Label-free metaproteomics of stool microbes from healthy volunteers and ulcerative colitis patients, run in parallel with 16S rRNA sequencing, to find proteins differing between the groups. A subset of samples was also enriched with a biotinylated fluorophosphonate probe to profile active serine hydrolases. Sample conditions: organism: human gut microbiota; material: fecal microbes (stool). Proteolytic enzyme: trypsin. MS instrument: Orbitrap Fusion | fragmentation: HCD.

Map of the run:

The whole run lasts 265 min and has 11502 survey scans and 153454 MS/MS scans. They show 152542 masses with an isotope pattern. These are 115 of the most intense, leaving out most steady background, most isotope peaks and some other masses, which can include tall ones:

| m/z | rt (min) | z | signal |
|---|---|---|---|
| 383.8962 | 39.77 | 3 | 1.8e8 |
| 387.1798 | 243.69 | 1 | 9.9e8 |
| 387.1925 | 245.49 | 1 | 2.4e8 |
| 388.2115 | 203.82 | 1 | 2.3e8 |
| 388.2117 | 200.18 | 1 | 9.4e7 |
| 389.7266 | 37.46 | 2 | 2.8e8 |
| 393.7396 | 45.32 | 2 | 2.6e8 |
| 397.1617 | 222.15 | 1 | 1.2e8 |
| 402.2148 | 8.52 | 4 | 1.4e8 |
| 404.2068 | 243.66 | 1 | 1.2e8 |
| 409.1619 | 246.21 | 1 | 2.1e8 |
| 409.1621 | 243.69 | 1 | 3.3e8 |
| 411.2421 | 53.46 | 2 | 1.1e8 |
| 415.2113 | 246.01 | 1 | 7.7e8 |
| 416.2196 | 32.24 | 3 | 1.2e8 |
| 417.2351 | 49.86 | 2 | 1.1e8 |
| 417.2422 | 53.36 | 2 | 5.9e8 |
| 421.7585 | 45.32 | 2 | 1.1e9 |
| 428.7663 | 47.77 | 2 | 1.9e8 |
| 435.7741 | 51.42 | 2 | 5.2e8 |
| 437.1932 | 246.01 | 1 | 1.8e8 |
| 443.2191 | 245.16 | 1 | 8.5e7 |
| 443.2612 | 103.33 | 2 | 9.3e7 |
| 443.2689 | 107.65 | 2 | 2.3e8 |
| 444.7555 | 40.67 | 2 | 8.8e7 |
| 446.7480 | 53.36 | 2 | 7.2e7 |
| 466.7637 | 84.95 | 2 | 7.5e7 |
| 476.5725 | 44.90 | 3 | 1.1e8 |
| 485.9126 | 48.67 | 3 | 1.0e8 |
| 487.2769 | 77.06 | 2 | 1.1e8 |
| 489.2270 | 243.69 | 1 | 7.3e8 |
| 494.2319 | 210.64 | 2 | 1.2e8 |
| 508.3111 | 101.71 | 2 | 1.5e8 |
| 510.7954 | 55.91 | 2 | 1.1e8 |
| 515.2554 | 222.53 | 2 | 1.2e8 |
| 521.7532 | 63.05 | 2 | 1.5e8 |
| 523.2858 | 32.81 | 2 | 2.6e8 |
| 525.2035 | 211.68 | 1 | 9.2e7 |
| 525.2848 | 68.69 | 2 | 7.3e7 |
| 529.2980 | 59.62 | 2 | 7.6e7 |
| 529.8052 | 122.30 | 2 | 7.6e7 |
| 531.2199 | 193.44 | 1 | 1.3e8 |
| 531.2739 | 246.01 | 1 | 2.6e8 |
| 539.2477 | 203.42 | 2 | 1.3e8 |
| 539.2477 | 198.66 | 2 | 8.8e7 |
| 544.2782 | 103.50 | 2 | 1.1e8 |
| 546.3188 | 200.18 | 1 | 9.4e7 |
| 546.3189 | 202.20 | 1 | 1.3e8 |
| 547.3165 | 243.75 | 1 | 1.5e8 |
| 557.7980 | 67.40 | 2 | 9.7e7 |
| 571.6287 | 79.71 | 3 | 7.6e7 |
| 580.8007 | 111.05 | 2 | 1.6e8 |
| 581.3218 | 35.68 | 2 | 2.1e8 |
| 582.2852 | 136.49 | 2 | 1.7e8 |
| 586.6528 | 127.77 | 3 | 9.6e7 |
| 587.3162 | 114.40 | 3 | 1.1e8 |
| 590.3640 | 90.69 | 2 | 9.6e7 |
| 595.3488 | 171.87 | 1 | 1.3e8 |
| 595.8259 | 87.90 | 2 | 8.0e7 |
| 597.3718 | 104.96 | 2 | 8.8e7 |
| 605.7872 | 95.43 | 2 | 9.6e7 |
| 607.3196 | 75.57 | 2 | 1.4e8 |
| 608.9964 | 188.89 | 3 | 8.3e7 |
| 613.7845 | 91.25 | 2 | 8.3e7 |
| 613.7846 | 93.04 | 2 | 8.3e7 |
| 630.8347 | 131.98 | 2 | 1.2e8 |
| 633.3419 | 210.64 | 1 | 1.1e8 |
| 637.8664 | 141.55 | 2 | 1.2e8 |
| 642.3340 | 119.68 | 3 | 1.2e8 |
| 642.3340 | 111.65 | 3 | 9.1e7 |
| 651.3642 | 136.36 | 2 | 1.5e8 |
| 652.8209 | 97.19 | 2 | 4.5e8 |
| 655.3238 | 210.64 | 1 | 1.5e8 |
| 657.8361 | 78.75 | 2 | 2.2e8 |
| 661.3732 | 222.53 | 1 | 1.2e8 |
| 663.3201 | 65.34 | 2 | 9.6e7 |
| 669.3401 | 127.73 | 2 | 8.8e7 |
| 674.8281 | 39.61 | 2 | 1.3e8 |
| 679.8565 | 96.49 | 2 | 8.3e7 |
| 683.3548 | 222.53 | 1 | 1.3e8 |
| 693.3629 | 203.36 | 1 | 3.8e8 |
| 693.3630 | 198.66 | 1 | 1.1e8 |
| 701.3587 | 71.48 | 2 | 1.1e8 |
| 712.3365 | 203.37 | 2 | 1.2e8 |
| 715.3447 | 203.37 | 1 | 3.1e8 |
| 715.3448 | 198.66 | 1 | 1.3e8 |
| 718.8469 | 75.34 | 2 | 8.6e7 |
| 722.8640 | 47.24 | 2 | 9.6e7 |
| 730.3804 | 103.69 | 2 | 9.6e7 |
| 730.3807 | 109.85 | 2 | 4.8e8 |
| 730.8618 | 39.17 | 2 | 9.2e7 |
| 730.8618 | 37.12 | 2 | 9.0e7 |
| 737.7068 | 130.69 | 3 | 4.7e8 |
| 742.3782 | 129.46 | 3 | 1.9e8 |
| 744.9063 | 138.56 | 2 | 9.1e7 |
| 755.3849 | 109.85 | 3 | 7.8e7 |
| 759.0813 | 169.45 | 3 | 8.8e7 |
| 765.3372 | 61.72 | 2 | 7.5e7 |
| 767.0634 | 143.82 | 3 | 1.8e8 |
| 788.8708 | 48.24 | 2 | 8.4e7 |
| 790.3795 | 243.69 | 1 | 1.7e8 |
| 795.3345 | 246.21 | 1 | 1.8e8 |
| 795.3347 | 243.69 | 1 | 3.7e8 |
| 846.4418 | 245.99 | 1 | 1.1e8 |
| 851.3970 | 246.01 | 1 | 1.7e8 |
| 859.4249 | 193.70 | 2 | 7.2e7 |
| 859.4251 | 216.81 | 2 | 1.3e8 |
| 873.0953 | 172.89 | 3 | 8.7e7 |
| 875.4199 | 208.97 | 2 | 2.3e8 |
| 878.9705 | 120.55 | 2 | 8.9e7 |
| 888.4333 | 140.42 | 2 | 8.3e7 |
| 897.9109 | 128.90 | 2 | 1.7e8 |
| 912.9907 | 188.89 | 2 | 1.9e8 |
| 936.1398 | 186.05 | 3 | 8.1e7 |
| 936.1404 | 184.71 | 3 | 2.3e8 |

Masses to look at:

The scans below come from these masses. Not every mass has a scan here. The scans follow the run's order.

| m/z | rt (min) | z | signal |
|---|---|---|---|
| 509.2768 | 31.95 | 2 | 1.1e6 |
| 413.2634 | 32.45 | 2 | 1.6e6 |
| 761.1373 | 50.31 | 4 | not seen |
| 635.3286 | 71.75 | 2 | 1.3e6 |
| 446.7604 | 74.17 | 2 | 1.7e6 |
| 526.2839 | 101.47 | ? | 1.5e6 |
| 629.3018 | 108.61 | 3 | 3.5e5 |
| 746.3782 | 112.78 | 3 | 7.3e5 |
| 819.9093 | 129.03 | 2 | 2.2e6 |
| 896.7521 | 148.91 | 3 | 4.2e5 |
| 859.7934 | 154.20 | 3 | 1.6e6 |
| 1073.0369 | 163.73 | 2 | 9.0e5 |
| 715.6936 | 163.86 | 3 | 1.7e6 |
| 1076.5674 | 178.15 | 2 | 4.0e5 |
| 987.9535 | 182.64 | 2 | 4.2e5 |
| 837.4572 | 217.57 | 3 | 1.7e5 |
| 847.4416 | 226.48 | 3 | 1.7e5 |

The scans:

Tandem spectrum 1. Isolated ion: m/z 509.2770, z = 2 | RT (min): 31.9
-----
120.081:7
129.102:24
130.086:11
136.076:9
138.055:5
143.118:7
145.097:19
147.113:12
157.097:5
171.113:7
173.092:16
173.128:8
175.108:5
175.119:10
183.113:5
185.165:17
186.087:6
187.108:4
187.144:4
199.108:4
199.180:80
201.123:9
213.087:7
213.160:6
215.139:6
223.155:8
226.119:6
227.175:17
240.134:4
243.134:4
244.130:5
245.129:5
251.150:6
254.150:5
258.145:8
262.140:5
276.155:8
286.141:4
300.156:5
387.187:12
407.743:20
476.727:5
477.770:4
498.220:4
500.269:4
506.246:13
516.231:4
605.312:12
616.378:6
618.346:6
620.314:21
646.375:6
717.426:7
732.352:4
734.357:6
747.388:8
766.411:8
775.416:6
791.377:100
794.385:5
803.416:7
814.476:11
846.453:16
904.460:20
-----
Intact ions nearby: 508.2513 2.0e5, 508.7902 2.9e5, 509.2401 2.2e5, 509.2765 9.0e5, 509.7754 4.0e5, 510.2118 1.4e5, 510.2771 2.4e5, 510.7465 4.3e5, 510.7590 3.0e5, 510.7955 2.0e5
Peak annotations: 791.377 y7, 199.180 a2, 129.102 y1-H2O, 904.460 y8, 227.175 b2, 506.246 y4, 605.312 y5, 387.187 y3-H2O, 147.113 y1, 130.086 y1-NH3, 201.123 internal VT, 173.128 internal VT-CO, 276.155 y2, 258.145 y2-H2O, 171.113 internal IG, 143.118 internal IG-CO, 734.357 y6, 300.156 internal IGE, 183.113 internal VT-H2O, 500.269 p-H2O²⁺, 286.141 internal GEV
Candidate peptides:
1) IIGEVTEEK 99%

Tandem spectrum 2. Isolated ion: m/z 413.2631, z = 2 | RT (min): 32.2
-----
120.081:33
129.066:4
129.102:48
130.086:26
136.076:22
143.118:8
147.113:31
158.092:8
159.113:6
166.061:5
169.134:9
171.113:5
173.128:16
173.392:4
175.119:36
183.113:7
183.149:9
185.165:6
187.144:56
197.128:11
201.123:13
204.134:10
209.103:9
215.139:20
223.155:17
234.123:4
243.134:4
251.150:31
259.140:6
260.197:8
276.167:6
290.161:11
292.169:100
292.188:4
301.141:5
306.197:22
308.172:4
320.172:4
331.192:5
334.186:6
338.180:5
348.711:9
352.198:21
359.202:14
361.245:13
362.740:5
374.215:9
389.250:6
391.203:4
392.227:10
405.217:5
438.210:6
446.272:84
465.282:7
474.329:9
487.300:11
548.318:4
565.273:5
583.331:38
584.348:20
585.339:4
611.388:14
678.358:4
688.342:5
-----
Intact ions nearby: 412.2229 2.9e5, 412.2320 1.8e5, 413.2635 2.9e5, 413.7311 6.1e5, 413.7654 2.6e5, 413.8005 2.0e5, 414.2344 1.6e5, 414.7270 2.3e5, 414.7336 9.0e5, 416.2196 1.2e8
Peak annotations: 187.144 a2, 129.102 y1-H2O, 147.113 y1, 130.086 y1-NH3, 306.197 y5²⁺, 352.198 b3, 215.139 b2, 611.388 y5, 361.245 y3, 197.128 b2-H2O, 474.329 y4, 260.197 y2, 465.282 b4, 334.186 b3-H2O, 362.740 y6²⁺, 548.318 b5-H2O
Candidate peptides:
1) TIHITLK 98%

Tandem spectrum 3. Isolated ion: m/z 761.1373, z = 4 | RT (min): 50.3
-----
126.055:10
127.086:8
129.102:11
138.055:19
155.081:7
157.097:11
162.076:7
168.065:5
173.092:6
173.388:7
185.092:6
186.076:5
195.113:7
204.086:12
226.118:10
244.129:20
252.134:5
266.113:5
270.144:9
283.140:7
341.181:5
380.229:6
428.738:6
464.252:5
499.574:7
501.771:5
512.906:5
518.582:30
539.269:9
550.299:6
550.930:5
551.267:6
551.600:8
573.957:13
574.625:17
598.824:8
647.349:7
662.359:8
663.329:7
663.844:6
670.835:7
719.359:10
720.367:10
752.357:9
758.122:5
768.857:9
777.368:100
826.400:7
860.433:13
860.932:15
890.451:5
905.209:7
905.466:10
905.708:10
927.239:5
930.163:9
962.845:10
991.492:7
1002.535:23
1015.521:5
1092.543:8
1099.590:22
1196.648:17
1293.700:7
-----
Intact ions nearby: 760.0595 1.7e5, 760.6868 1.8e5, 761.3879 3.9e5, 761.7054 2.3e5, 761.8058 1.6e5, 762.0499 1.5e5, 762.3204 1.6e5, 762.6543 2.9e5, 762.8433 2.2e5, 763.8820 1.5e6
Peak annotations: -
Candidate peptides: no peptide assigned

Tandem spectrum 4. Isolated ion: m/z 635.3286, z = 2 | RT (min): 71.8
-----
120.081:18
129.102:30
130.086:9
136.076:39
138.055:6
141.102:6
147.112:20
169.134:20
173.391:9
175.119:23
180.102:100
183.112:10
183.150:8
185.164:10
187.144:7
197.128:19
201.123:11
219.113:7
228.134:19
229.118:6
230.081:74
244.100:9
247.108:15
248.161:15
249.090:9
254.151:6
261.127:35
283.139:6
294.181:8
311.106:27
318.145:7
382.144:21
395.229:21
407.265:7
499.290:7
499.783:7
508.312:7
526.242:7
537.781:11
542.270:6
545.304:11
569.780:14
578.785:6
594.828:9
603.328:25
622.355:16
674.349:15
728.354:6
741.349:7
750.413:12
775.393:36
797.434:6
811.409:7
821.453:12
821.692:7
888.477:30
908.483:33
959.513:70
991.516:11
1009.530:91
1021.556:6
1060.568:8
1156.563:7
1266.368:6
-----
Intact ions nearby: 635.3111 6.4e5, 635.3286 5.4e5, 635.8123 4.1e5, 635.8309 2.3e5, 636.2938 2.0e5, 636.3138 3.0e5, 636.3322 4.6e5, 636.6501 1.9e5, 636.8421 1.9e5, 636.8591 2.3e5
Peak annotations: 1009.530 y9, 261.127 b2, 908.483 y8, 129.102 y1-H2O, 603.328 p-CH4SO²⁺, 395.229 y3, 147.112 y1, 197.128 b2-CH4SO, 120.081 Imm-F, 622.355 y5, 248.161 y2, 569.780 y10-H2O²⁺, 750.413 y6, 821.453 y7, 991.516 y9-H2O, 130.086 y1-NH3, 508.312 y4, 1156.563 y10, 578.785 y10²⁺
Candidate peptides:
1) LM(ox)TSAQNLFTK 99%

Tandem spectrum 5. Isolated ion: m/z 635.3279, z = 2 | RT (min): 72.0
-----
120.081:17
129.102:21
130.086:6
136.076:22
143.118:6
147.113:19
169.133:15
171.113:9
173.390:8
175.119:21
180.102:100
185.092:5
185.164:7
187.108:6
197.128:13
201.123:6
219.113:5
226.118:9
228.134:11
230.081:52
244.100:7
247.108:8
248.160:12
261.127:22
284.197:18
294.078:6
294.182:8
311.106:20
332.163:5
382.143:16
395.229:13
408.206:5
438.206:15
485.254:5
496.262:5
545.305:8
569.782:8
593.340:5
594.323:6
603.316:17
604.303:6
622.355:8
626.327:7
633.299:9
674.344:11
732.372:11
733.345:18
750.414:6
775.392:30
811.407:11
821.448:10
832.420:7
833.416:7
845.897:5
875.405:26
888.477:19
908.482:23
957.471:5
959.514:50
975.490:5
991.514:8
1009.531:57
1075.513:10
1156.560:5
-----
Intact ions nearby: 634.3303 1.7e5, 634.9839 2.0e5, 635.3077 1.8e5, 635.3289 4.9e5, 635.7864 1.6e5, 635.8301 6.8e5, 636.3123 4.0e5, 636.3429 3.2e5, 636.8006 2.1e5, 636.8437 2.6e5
The same precursor as scan 4 and at about the same time. The peaks in common include scan 4's y2, y3, y5, y6, y7, y8, y9 and y10.
Peak annotations: 1009.531 y9, 908.482 y8, 261.127 b2, 129.102 y1-H2O, 147.113 y1, 120.081 Imm-F, 395.229 y3, 197.128 b2-CH4SO, 248.160 y2, 821.448 y7, 569.782 y10-H2O²⁺, 622.355 y5, 991.514 y9-H2O, 626.327 p-H2O²⁺, 750.414 y6, 130.086 y1-NH3, 496.262 y9-H2O²⁺, 1156.560 y10
Candidate peptides:
1) LM(ox)TSAQNLFTK 99%

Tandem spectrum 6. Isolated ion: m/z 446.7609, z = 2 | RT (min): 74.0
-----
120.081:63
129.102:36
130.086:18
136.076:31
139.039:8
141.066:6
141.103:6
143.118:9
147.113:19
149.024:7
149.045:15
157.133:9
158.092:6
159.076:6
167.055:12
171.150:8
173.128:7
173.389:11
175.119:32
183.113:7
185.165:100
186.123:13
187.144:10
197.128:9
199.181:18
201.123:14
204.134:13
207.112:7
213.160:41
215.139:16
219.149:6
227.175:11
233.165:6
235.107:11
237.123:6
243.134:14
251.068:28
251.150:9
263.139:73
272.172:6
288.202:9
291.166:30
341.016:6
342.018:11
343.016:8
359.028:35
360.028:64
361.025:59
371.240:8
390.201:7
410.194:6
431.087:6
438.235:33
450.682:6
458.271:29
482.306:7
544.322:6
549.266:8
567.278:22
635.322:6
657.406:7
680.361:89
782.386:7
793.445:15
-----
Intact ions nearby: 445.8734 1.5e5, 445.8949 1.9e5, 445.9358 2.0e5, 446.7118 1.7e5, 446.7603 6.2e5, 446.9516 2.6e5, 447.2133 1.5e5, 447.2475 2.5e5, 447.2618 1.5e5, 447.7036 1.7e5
Peak annotations: 185.165 a2, 680.361 y6, 120.081 Imm-F, 213.160 b2, 129.102 y1-H2O, 438.235 y4, 291.166 y3, 567.278 y5, 147.113 y1, 130.086 y1-NH3, 793.445 y7, 186.123 y2-H2O, 204.134 y2, 549.266 y5-H2O, 390.201 internal LEF
Candidate peptides:
1) VLLEFSGK 70%
2) VILEFSGK 25%
The sequence fits with Ile and with Leu.

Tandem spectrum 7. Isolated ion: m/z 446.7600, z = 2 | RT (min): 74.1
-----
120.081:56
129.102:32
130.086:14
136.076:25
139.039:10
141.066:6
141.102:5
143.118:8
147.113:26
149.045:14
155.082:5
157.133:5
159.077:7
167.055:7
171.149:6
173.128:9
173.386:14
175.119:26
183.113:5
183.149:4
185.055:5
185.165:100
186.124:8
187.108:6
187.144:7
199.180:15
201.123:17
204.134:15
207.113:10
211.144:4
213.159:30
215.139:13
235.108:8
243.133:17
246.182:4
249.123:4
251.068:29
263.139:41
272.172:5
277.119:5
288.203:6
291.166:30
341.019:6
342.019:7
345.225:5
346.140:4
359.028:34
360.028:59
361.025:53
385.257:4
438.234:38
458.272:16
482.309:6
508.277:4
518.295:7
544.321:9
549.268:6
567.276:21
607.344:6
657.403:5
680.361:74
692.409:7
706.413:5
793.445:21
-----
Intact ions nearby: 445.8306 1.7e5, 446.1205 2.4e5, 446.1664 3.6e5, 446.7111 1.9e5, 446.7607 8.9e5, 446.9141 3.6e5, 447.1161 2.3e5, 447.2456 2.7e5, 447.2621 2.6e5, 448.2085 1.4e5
Peak annotations: 185.165 a2, 680.361 y6, 120.081 Imm-F, 438.234 y4, 129.102 y1-H2O, 213.159 b2, 291.166 y3, 147.113 y1, 793.445 y7, 567.276 y5, 243.133 internal LE, 204.134 y2, 130.086 y1-NH3, 215.139 internal LE-CO, 207.113 internal FS-CO, 235.108 internal FS, 186.124 y2-H2O, 187.108 y2-NH3, 549.268 y5-H2O, 277.119 internal EF, 249.123 internal EF-CO
Candidate peptides:
1) VLLEFSGK 70%
2) VILEFSGK 25%
The sequence fits with Ile and with Leu.

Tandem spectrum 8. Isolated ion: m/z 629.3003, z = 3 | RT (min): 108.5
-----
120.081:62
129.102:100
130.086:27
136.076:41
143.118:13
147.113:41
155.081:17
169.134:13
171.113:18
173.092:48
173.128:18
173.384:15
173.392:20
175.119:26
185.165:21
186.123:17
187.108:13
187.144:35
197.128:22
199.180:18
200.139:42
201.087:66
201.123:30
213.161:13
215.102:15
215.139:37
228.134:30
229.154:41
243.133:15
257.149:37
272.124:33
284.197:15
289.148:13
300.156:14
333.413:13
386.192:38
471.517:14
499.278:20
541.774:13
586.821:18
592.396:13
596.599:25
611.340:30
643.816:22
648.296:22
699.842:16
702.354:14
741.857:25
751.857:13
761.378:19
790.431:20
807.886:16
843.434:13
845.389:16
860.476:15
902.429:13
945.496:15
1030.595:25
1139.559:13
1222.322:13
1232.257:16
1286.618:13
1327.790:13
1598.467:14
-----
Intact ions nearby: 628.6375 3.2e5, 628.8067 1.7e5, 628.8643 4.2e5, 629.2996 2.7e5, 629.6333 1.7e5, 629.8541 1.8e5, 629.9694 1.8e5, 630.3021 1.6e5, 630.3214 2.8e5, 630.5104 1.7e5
Peak annotations: 201.087 b2, 120.081 Imm-F, 173.092 a2, 272.124 b3, 611.340 y4, 175.119 y1, 643.816 y10²⁺, 807.886 y13²⁺, 1139.559 y9, 1286.618 y10, 541.774 y8²⁺
Candidate peptides:
1) AEAAEQFGDEQVHIWR 90%

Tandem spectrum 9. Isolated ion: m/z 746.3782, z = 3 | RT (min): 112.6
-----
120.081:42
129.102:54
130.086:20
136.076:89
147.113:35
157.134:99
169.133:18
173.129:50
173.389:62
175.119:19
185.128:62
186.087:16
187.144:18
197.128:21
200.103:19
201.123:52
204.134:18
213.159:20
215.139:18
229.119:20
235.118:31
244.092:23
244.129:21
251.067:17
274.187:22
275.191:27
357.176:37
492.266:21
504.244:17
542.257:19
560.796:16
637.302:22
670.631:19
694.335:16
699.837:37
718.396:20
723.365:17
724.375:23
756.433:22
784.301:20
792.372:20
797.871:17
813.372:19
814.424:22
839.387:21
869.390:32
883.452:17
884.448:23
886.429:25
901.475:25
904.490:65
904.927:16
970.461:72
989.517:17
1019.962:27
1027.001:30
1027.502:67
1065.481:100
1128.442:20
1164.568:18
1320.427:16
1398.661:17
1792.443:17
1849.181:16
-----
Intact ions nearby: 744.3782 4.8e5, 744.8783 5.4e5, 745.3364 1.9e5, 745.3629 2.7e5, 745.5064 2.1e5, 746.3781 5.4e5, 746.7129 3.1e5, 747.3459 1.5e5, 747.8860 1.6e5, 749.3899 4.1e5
Peak annotations: 1065.481 y10, 157.134 a2, 136.076 Imm-Y, 970.461 y18²⁺, 1027.502 y19²⁺ iso1, 185.128 b2, 129.102 y1-H2O, 357.176 internal IDQ, 699.837 y13²⁺, 147.113 y1, 1027.001 y19²⁺, 839.387 y8, 130.086 y1-NH3, 792.372 y15²⁺, 204.134 y2, 1398.661 y13
Candidate peptides:
1) AIIDQIANPHVPEAGETYNGK 90%

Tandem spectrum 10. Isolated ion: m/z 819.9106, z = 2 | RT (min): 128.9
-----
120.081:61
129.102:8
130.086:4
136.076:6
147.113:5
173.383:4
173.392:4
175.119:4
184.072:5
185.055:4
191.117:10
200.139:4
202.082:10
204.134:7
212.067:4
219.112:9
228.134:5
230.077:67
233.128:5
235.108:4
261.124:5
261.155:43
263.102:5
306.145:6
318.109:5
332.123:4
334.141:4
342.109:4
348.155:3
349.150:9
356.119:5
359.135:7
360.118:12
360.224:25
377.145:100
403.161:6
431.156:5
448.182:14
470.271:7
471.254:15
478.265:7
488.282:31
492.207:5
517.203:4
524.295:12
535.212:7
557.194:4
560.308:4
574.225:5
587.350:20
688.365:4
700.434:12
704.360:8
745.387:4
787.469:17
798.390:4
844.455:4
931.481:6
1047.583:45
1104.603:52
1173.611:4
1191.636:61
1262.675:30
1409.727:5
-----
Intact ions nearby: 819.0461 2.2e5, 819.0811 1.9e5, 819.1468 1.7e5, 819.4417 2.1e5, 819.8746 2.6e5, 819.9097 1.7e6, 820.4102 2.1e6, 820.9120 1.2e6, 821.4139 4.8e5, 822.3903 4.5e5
Peak annotations: 377.145 b3, 230.077 b2, 1191.636 y12, 120.081 Imm-F, 1104.603 y11, 1047.583 y10, 261.155 y3, 488.282 y5, 1262.675 y13, 360.224 y4, 587.350 y6, 787.469 y8, 471.254 y5-NH3, 448.182 b4, 360.118 b3-NH3, 700.434 y7, 524.295 y10²⁺, 202.082 a2, 191.117 internal FA-CO, 219.112 internal FA, 349.150 a3, 129.102 y1-H2O, 359.135 b3-H2O, 535.212 b5, 204.134 y2, 306.145 internal FAS, 136.076 Imm-Y, 233.128 internal PY-CO, 261.124 internal PY, 263.102 internal DF, 431.156 b4-NH3, 574.225 b6-H2O, 147.113 y1, 228.134 internal VQ, 334.141 internal DFA, 130.086 y1-NH3, 235.108 internal DF-CO, 200.139 internal VQ-CO, 517.203 b5-H2O, 560.308 internal PYSLV, 212.067 b2-H2O, 688.365 internal PYSLVQ, 348.155 internal PYS
Candidate peptides:
1) NDFASGPYSLVQVGGK 99%

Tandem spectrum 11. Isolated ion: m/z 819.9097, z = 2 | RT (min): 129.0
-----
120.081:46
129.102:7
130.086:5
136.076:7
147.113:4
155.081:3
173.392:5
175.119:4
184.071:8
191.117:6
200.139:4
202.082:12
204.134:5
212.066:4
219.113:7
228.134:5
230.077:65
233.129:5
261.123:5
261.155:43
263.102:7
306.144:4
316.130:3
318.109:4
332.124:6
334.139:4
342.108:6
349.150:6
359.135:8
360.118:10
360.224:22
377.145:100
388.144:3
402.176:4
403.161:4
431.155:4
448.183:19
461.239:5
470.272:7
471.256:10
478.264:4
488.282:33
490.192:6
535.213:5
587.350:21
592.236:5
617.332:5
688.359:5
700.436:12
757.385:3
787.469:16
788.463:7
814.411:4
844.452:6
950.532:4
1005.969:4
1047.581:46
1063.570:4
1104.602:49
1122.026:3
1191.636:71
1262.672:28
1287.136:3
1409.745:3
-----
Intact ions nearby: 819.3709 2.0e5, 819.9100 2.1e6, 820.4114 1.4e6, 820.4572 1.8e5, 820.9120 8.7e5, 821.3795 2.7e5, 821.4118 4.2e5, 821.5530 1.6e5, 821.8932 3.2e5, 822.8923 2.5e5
Same precursor as scan 10 and at about the same time. Recurring here: scan 10's y5, y6, y7, y8, y10, y11, y12 and y13.
Peak annotations: 377.145 b3, 1191.636 y12, 230.077 b2, 1104.602 y11, 1047.581 y10, 120.081 Imm-F, 261.155 y3, 488.282 y5, 1262.672 y13, 360.224 y4, 587.350 y6, 448.183 b4, 787.469 y8, 700.436 y7, 202.082 a2, 471.256 y5-NH3, 360.118 b3-NH3, 359.135 b3-H2O, 263.102 internal DF, 129.102 y1-H2O, 136.076 Imm-Y, 219.113 internal FA, 349.150 a3, 191.117 internal FA-CO, 204.134 y2, 233.129 internal PY-CO, 228.134 internal VQ, 592.236 b6, 261.123 internal PY, 461.239 internal PYSL, 535.213 b5, 130.086 y1-NH3, 147.113 y1, 950.532 y9, 431.155 b4-NH3, 334.139 internal DFA, 306.144 internal FAS, 200.139 internal VQ-CO, 212.066 b2-H2O, 155.081 internal GP, 1409.745 y14
Candidate peptides:
1) NDFASGPYSLVQVGGK 99%

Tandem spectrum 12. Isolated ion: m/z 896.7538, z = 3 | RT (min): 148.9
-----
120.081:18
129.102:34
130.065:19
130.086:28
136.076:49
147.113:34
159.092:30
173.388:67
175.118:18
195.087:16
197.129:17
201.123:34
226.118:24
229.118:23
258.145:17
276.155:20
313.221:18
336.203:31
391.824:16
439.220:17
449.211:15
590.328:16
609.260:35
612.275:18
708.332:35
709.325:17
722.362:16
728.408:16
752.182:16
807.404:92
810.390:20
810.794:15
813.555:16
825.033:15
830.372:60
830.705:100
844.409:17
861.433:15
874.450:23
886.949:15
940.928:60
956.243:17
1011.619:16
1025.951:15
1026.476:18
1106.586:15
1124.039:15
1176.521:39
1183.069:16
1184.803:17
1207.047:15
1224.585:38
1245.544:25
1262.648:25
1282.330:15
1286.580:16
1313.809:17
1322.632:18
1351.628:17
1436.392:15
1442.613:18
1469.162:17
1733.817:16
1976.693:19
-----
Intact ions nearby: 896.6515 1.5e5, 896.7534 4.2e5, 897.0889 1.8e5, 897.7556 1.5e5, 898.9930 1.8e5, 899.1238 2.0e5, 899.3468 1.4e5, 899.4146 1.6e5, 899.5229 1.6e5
Peak annotations: -
Candidate peptides: unassigned

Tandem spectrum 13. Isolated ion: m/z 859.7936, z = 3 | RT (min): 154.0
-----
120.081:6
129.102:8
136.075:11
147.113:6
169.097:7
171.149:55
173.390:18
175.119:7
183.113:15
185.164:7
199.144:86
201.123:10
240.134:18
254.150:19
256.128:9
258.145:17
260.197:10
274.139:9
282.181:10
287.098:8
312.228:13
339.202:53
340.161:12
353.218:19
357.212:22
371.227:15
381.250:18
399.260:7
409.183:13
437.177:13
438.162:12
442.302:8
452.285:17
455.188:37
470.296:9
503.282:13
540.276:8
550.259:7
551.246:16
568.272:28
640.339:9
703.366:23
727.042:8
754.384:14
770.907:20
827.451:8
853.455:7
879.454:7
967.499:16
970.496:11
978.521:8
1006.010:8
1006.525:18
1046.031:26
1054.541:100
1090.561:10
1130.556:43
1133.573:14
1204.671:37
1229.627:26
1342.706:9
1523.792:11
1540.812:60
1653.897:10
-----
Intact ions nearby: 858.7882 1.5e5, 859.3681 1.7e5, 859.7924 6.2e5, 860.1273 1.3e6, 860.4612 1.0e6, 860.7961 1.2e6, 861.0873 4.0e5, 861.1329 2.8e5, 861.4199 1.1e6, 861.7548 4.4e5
Peak annotations: 1054.541 y19²⁺, 199.144 b2, 1540.812 y13, 171.149 a2, 1130.556 y9, 455.188 internal PAGND, 568.272 internal PAGNDL, 1229.627 y10, 1046.031 y19-NH3²⁺, 770.907 y13²⁺, 240.134 internal APA, 381.250 b4-H2O, 452.285 b5-H2O, 967.499 y8, 183.113 internal IS-H2O, 371.227 y3-H2O, 754.384 y6, 1133.573 y21²⁺, 312.228 b3, 503.282 y4, 340.161 internal PAGN, 970.496 y17²⁺, 136.075 Imm-Y, 1523.792 y13-NH3, 201.123 internal IS, 1653.897 y14, 260.197 y2, 640.339 y5, 1342.706 y11, 256.128 internal SAP, 470.296 b5, 827.451 y14²⁺, 129.102 y1-H2O, 287.098 internal GND, 442.302 a5, 1006.010 y18²⁺, 169.097 internal AP, 399.260 b4, 853.455 y7, 147.113 y1
Candidate peptides:
1) VVISAPAGNDLPTIVYNVNHNELK 99%

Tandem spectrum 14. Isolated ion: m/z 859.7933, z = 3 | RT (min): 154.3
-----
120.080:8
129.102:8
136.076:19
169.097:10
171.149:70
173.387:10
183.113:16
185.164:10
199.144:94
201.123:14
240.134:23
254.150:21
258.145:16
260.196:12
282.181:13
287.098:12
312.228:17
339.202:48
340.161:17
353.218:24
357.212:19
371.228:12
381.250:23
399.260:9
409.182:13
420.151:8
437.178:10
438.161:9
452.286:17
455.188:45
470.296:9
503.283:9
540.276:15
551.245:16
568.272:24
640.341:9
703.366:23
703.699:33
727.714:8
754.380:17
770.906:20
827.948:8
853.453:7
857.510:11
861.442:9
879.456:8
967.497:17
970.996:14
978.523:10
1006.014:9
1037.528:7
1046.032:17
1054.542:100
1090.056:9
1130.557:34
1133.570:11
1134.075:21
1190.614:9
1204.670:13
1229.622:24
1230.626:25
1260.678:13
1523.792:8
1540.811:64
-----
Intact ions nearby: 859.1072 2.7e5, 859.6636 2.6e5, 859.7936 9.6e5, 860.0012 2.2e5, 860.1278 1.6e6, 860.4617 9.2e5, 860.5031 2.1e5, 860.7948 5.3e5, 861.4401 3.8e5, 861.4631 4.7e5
The same precursor as scan 13 and at about the same time. Recurring here: that scan's y8, y9, y10, y13, y13²⁺, y18²⁺, y19²⁺ and y21²⁺.
Peak annotations: 1054.542 y19²⁺, 199.144 b2, 171.149 a2, 1540.811 y13, 455.188 internal PAGND, 1130.557 y9, 1230.626 y10 iso1, 1229.622 y10, 568.272 internal PAGNDL, 240.134 internal APA, 381.250 b4-H2O, 1134.075 y21²⁺ iso1, 770.906 y13²⁺, 136.076 Imm-Y, 340.161 internal PAGN, 754.380 y6, 312.228 b3, 452.286 b5-H2O, 1046.032 y19-NH3²⁺, 967.497 y8, 183.113 internal IS-H2O, 201.123 internal IS, 371.228 y3-H2O, 260.196 y2, 287.098 internal GND, 1133.570 y21²⁺, 169.097 internal AP, 470.296 b5, 640.341 y5, 399.260 b4, 503.283 y4, 1006.014 y18²⁺, 1090.056 y20²⁺, 1523.792 y13-NH3, 129.102 y1-H2O, 853.453 y7
Candidate peptides:
1) VVISAPAGNDLPTIVYNVNHNELK 99%

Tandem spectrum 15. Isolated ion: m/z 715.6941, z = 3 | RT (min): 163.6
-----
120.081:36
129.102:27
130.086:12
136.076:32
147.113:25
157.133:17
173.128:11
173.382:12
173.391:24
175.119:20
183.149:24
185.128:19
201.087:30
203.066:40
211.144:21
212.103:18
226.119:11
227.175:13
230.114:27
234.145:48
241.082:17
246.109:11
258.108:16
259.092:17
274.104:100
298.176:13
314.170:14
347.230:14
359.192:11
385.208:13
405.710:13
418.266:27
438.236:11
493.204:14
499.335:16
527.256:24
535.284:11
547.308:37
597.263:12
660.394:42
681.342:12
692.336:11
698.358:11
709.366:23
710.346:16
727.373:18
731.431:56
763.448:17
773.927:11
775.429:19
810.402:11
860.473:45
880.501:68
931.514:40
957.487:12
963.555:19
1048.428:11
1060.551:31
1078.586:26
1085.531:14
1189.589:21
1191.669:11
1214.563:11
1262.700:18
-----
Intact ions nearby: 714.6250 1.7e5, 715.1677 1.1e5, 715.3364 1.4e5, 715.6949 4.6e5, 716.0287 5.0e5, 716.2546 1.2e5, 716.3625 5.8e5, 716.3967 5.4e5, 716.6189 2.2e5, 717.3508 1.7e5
Peak annotations: 731.431 y7, 234.145 y2, 860.473 y8, 660.394 y6, 931.514 y9, 547.308 y5, 1060.551 y10, 129.102 y1-H2O, 418.266 y4, 147.113 y1, 527.256 b5, 709.366 b7-H2O, 1189.589 y11, 727.373 b7, 710.346 b7-NH3, 1085.531 b10, 314.170 internal EAL, 347.230 y3, 385.208 internal AEAL, 597.263 b6-NH3, 130.086 y1-NH3, 810.402 b8-H2O, 1214.563 b11
Candidate peptides:
1) LGNNQSITQEEAEALEAISK 99%

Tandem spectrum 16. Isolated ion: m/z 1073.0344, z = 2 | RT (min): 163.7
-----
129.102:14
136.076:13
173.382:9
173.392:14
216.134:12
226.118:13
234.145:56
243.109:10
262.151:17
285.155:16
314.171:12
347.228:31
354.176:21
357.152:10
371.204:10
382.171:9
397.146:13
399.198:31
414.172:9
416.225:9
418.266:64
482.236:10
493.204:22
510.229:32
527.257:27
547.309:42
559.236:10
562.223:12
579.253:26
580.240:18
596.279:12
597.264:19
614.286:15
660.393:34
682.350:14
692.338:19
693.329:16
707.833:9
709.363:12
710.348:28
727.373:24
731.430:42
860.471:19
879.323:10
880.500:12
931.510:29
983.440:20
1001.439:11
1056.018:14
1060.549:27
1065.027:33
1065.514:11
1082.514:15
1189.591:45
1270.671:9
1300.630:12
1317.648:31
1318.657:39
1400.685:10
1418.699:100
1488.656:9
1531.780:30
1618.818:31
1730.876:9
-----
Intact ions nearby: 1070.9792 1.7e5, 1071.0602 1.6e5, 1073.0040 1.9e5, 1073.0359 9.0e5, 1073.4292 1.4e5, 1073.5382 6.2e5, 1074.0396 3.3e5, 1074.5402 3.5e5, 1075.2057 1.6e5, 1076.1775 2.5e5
Same neutral mass as scan 15, at another charge and at about the same time. Recurring here: scan 15's y4, y5, y6, y7, y8, y9, y10 and y11.
Peak annotations: 1418.699 y13, 418.266 y4, 234.145 y2, 1189.591 y11, 547.309 y5, 731.430 y7, 1318.657 y12 iso1, 660.393 y6, 510.229 b5-NH3, 1618.818 y15, 1317.648 y12, 399.198 b4, 347.228 y3, 1531.780 y14, 931.510 y9, 710.348 b7-NH3, 527.257 b5, 1060.549 y10, 727.373 b7, 597.264 b6-NH3, 860.471 y8, 285.155 b3, 614.286 b6, 129.102 y1-H2O, 216.134 y2-H2O, 596.279 b6-H2O, 1300.630 y12-NH3, 314.171 internal EAL, 709.363 b7-H2O, 243.109 internal NQ, 357.152 internal NNQ, 371.204 a4, 1400.685 y13-H2O, 382.171 b4-NH3, 414.172 internal GNNQ
Candidate peptides:
1) LGNNQSITQEEAEALEAISK 99%

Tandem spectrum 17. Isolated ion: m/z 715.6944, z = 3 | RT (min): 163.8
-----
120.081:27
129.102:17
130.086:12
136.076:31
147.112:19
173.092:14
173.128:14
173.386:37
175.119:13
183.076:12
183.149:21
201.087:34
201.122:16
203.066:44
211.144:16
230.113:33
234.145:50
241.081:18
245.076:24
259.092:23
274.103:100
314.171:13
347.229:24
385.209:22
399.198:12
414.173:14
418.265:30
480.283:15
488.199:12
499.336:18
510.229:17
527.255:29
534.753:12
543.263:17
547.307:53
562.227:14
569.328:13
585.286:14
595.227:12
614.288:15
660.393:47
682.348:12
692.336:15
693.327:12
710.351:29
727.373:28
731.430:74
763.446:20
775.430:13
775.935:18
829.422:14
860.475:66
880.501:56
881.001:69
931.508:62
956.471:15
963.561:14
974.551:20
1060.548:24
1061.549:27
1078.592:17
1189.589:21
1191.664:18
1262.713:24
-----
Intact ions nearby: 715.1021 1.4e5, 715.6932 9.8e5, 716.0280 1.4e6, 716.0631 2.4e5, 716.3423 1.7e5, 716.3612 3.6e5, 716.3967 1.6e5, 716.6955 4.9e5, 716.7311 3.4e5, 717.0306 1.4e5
The same precursor as scan 15 and at about the same time. The peaks in common include that scan's y4, y5, y6, y7, y8, y9, y10 and y11.
Peak annotations: 731.430 y7, 860.475 y8, 931.508 y9, 547.307 y5, 234.145 y2, 660.393 y6, 418.265 y4, 710.351 b7-NH3, 527.255 b5, 727.373 b7, 1061.549 y10 iso1, 347.229 y3, 1060.548 y10, 385.209 internal AEAL, 1189.589 y11, 147.112 y1, 129.102 y1-H2O, 510.229 b5-NH3, 201.122 y4-NH3²⁺, 956.471 b9, 614.288 b6, 414.173 internal GNNQ, 314.171 internal EAL, 488.199 internal TQEE, 399.198 b4, 130.086 y1-NH3
Candidate peptides:
1) LGNNQSITQEEAEALEAISK 99%

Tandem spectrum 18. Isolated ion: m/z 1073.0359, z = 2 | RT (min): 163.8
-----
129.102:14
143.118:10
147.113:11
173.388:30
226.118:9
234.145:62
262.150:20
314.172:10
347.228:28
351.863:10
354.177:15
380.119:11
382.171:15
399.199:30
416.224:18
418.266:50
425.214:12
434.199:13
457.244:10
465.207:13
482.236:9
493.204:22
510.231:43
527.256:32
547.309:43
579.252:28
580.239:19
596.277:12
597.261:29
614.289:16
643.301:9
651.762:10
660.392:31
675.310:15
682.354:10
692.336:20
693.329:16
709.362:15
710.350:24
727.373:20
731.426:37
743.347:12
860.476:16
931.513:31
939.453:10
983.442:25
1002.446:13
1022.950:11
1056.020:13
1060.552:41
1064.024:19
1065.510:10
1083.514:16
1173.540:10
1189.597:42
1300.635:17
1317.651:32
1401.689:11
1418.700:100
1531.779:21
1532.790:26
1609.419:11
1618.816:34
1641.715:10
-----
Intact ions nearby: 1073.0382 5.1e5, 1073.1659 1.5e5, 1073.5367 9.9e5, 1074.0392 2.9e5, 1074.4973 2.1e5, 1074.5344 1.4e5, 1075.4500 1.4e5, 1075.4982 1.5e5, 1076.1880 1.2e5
The same precursor as scan 16 and at about the same time. Shared peaks include scan 16's y8, y9, y10, y11, y12, y13, y14 and y15.
Peak annotations: 1418.700 y13, 234.145 y2, 418.266 y4, 547.309 y5, 510.231 b5-NH3, 1189.597 y11, 1060.552 y10, 731.426 y7, 1618.816 y15, 527.256 b5, 1317.651 y12, 931.513 y9, 660.392 y6, 399.199 b4, 597.261 b6-NH3, 347.228 y3, 1532.790 y14 iso1, 710.350 b7-NH3, 1531.779 y14, 727.373 b7, 1064.024 p-H2O²⁺, 1300.635 y12-NH3, 860.476 y8, 614.289 b6, 382.171 b4-NH3, 709.362 b7-H2O, 129.102 y1-H2O, 596.277 b6-H2O, 147.113 y1, 314.172 internal EAL, 143.118 a2, 939.453 b9-NH3
Candidate peptides:
1) LGNNQSITQEEAEALEAISK 99%

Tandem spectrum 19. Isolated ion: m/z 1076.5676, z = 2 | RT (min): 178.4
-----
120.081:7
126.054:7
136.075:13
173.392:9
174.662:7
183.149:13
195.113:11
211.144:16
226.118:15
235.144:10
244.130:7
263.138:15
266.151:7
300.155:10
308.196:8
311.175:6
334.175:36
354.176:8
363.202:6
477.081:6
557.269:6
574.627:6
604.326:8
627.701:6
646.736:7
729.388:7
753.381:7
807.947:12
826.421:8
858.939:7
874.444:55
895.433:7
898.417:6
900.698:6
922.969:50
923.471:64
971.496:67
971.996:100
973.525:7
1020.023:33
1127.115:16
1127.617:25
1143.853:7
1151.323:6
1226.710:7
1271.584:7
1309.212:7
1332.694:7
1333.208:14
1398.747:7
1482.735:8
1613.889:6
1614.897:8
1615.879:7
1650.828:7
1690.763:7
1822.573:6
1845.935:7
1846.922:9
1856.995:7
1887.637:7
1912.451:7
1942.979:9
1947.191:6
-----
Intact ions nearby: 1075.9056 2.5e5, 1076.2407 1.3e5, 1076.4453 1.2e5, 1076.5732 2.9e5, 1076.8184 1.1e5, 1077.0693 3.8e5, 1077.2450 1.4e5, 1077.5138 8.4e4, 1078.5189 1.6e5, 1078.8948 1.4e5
Peak annotations: -
Candidate peptides: not identified

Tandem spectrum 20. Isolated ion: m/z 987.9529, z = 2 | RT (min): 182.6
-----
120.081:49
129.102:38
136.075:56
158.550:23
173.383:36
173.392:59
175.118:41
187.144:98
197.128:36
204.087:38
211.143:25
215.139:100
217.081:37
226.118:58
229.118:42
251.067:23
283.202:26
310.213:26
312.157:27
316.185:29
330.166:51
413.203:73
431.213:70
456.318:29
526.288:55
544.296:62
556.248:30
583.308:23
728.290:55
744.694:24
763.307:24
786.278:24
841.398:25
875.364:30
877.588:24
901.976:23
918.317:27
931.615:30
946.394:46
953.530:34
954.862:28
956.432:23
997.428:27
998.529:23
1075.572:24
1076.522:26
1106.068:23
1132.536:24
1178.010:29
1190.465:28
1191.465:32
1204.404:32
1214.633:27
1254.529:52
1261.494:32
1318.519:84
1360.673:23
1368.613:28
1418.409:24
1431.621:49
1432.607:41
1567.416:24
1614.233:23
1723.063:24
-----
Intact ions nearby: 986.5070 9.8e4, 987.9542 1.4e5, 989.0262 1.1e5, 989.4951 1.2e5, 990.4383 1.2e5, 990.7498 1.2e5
Peak annotations: 215.139 b2, 187.144 a2, 1318.519 y12, 413.203 b4-H2O, 431.213 b4, 544.296 b5, 526.288 b5-H2O, 728.290 y6, 1254.529 y12-CH4SO, 330.166 internal LTD, 120.081 Imm-F, 1431.621 y13, 946.394 y8, 129.102 y1-H2O, 197.128 b2-H2O, 1261.494 y11, 1191.465 y10 iso1, 556.248 y4, 875.364 y7, 316.185 b3, 1190.465 y10, 312.157 internal LTD-H2O, 997.428 y9-CH4SO
Candidate peptides:
1) TLTDILGAEDAFGDM(ox)DFK 99%

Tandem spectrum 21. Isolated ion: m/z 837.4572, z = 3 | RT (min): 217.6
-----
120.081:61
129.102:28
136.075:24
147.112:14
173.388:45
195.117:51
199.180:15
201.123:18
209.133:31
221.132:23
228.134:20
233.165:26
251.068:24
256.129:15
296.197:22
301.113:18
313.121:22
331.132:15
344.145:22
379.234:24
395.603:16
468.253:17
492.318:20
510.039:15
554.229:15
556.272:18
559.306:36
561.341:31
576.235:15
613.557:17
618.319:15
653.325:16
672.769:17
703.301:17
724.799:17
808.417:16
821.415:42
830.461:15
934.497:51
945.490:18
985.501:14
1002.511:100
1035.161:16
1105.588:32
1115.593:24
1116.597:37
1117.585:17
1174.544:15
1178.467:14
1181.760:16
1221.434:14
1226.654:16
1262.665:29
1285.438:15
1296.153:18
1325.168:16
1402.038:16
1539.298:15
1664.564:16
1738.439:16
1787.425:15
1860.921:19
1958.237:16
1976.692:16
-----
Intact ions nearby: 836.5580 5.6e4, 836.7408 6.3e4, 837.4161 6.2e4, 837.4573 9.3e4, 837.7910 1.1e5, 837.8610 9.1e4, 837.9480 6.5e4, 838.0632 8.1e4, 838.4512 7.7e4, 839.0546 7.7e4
Peak annotations: 1002.511 y9, 120.081 Imm-F, 934.497 b10, 821.415 b9, 1116.597 b12-H2O, 1262.665 y11, 129.102 y1-H2O, 379.234 internal PPAI, 1115.593 y10, 344.145 internal EDV, 492.318 internal PPAII, 556.272 b6, 301.113 internal GDQ, 945.490 y8, 1117.585 b12-NH3, 653.325 b7, 830.461 y7, 147.112 y1
Candidate peptides:
1) LGANEAPPAIISIFLGDQLEDVVK as its M+1 isotope 90%

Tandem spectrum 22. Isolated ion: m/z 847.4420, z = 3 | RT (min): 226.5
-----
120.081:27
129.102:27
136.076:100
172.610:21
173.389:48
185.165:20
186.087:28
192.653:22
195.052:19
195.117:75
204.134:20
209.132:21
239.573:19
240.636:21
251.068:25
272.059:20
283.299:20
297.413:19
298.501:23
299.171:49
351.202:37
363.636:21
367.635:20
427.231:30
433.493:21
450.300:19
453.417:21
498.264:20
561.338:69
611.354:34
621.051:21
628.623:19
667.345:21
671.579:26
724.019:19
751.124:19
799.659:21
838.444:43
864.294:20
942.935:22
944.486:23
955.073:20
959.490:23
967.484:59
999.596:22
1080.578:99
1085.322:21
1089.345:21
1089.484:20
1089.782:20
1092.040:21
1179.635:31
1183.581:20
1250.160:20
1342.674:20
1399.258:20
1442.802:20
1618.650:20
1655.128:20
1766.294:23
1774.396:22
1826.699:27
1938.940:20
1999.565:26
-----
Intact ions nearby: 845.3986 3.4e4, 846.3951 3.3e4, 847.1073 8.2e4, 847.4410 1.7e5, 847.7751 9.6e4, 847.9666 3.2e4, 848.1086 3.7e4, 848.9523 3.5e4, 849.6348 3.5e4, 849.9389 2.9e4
Peak annotations: 136.076 Imm-Y, 1080.578 y9, 561.338 y5, 967.484 y8, 299.171 b3, 838.444 y7, 351.202 y3, 611.354 b6, 1179.635 y10, 427.231 b4, 186.087 b2, 129.102 y1-H2O, 120.081 Imm-F, 498.264 b5, 204.134 y2, 1342.674 b13-H2O
Candidate peptides:
1) NALQALVDGDLSYVIEYNPIFGK as its M+1 isotope 99%

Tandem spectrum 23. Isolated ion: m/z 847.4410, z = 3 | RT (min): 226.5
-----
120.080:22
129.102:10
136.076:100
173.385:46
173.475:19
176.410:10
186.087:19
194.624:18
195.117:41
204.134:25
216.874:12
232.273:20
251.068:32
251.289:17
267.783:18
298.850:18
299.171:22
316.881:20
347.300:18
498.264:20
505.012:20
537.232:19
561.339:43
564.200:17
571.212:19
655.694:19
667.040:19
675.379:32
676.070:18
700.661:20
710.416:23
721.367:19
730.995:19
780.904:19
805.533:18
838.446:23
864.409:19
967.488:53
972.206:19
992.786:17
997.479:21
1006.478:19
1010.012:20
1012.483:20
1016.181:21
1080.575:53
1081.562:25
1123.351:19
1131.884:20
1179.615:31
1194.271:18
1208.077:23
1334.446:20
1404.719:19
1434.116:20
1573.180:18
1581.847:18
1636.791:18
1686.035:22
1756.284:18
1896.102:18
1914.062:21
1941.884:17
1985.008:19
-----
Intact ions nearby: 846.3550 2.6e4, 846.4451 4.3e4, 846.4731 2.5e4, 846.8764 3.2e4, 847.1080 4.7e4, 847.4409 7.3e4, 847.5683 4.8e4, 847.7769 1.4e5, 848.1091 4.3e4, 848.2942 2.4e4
Peak annotations: 136.076 Imm-Y, 967.488 y8, 1080.575 y9, 561.339 y5, 675.379 y6, 1179.615 b12-H2O, 204.134 y2, 710.416 b7, 838.446 y7, 120.080 Imm-F, 299.171 b3, 997.479 b10, 498.264 b5, 186.087 b2, 129.102 y1-H2O
Candidate peptides:
1) NALQALVDGDLSYVIEYNPIFGK as its M+1 isotope 99%

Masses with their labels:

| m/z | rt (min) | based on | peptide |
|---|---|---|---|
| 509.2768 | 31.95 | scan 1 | IIGEVTEEK |
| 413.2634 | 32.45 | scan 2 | TIHITLK |
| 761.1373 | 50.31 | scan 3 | unknown |
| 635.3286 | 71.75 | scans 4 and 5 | LM(ox)TSAQNLFTK |
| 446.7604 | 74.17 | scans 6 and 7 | VLLEFSGK (I or L uncertain) |
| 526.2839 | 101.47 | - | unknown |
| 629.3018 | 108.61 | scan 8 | AEAAEQFGDEQVHIWR |
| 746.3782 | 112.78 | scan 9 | AIIDQIANPHVPEAGETYNGK |
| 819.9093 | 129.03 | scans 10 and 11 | NDFASGPYSLVQVGGK |
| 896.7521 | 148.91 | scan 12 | unknown |
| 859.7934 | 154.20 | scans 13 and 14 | VVISAPAGNDLPTIVYNVNHNELK |
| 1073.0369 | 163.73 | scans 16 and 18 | LGNNQSITQEEAEALEAISK |
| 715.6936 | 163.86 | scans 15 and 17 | LGNNQSITQEEAEALEAISK |
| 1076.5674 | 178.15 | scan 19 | unknown |
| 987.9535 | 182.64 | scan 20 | TLTDILGAEDAFGDM(ox)DFK |
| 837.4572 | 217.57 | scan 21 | LGANEAPPAIISIFLGDQLEDVVK as its M+1 isotope |
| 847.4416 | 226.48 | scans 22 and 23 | NALQALVDGDLSYVIEYNPIFGK as its M+1 isotope |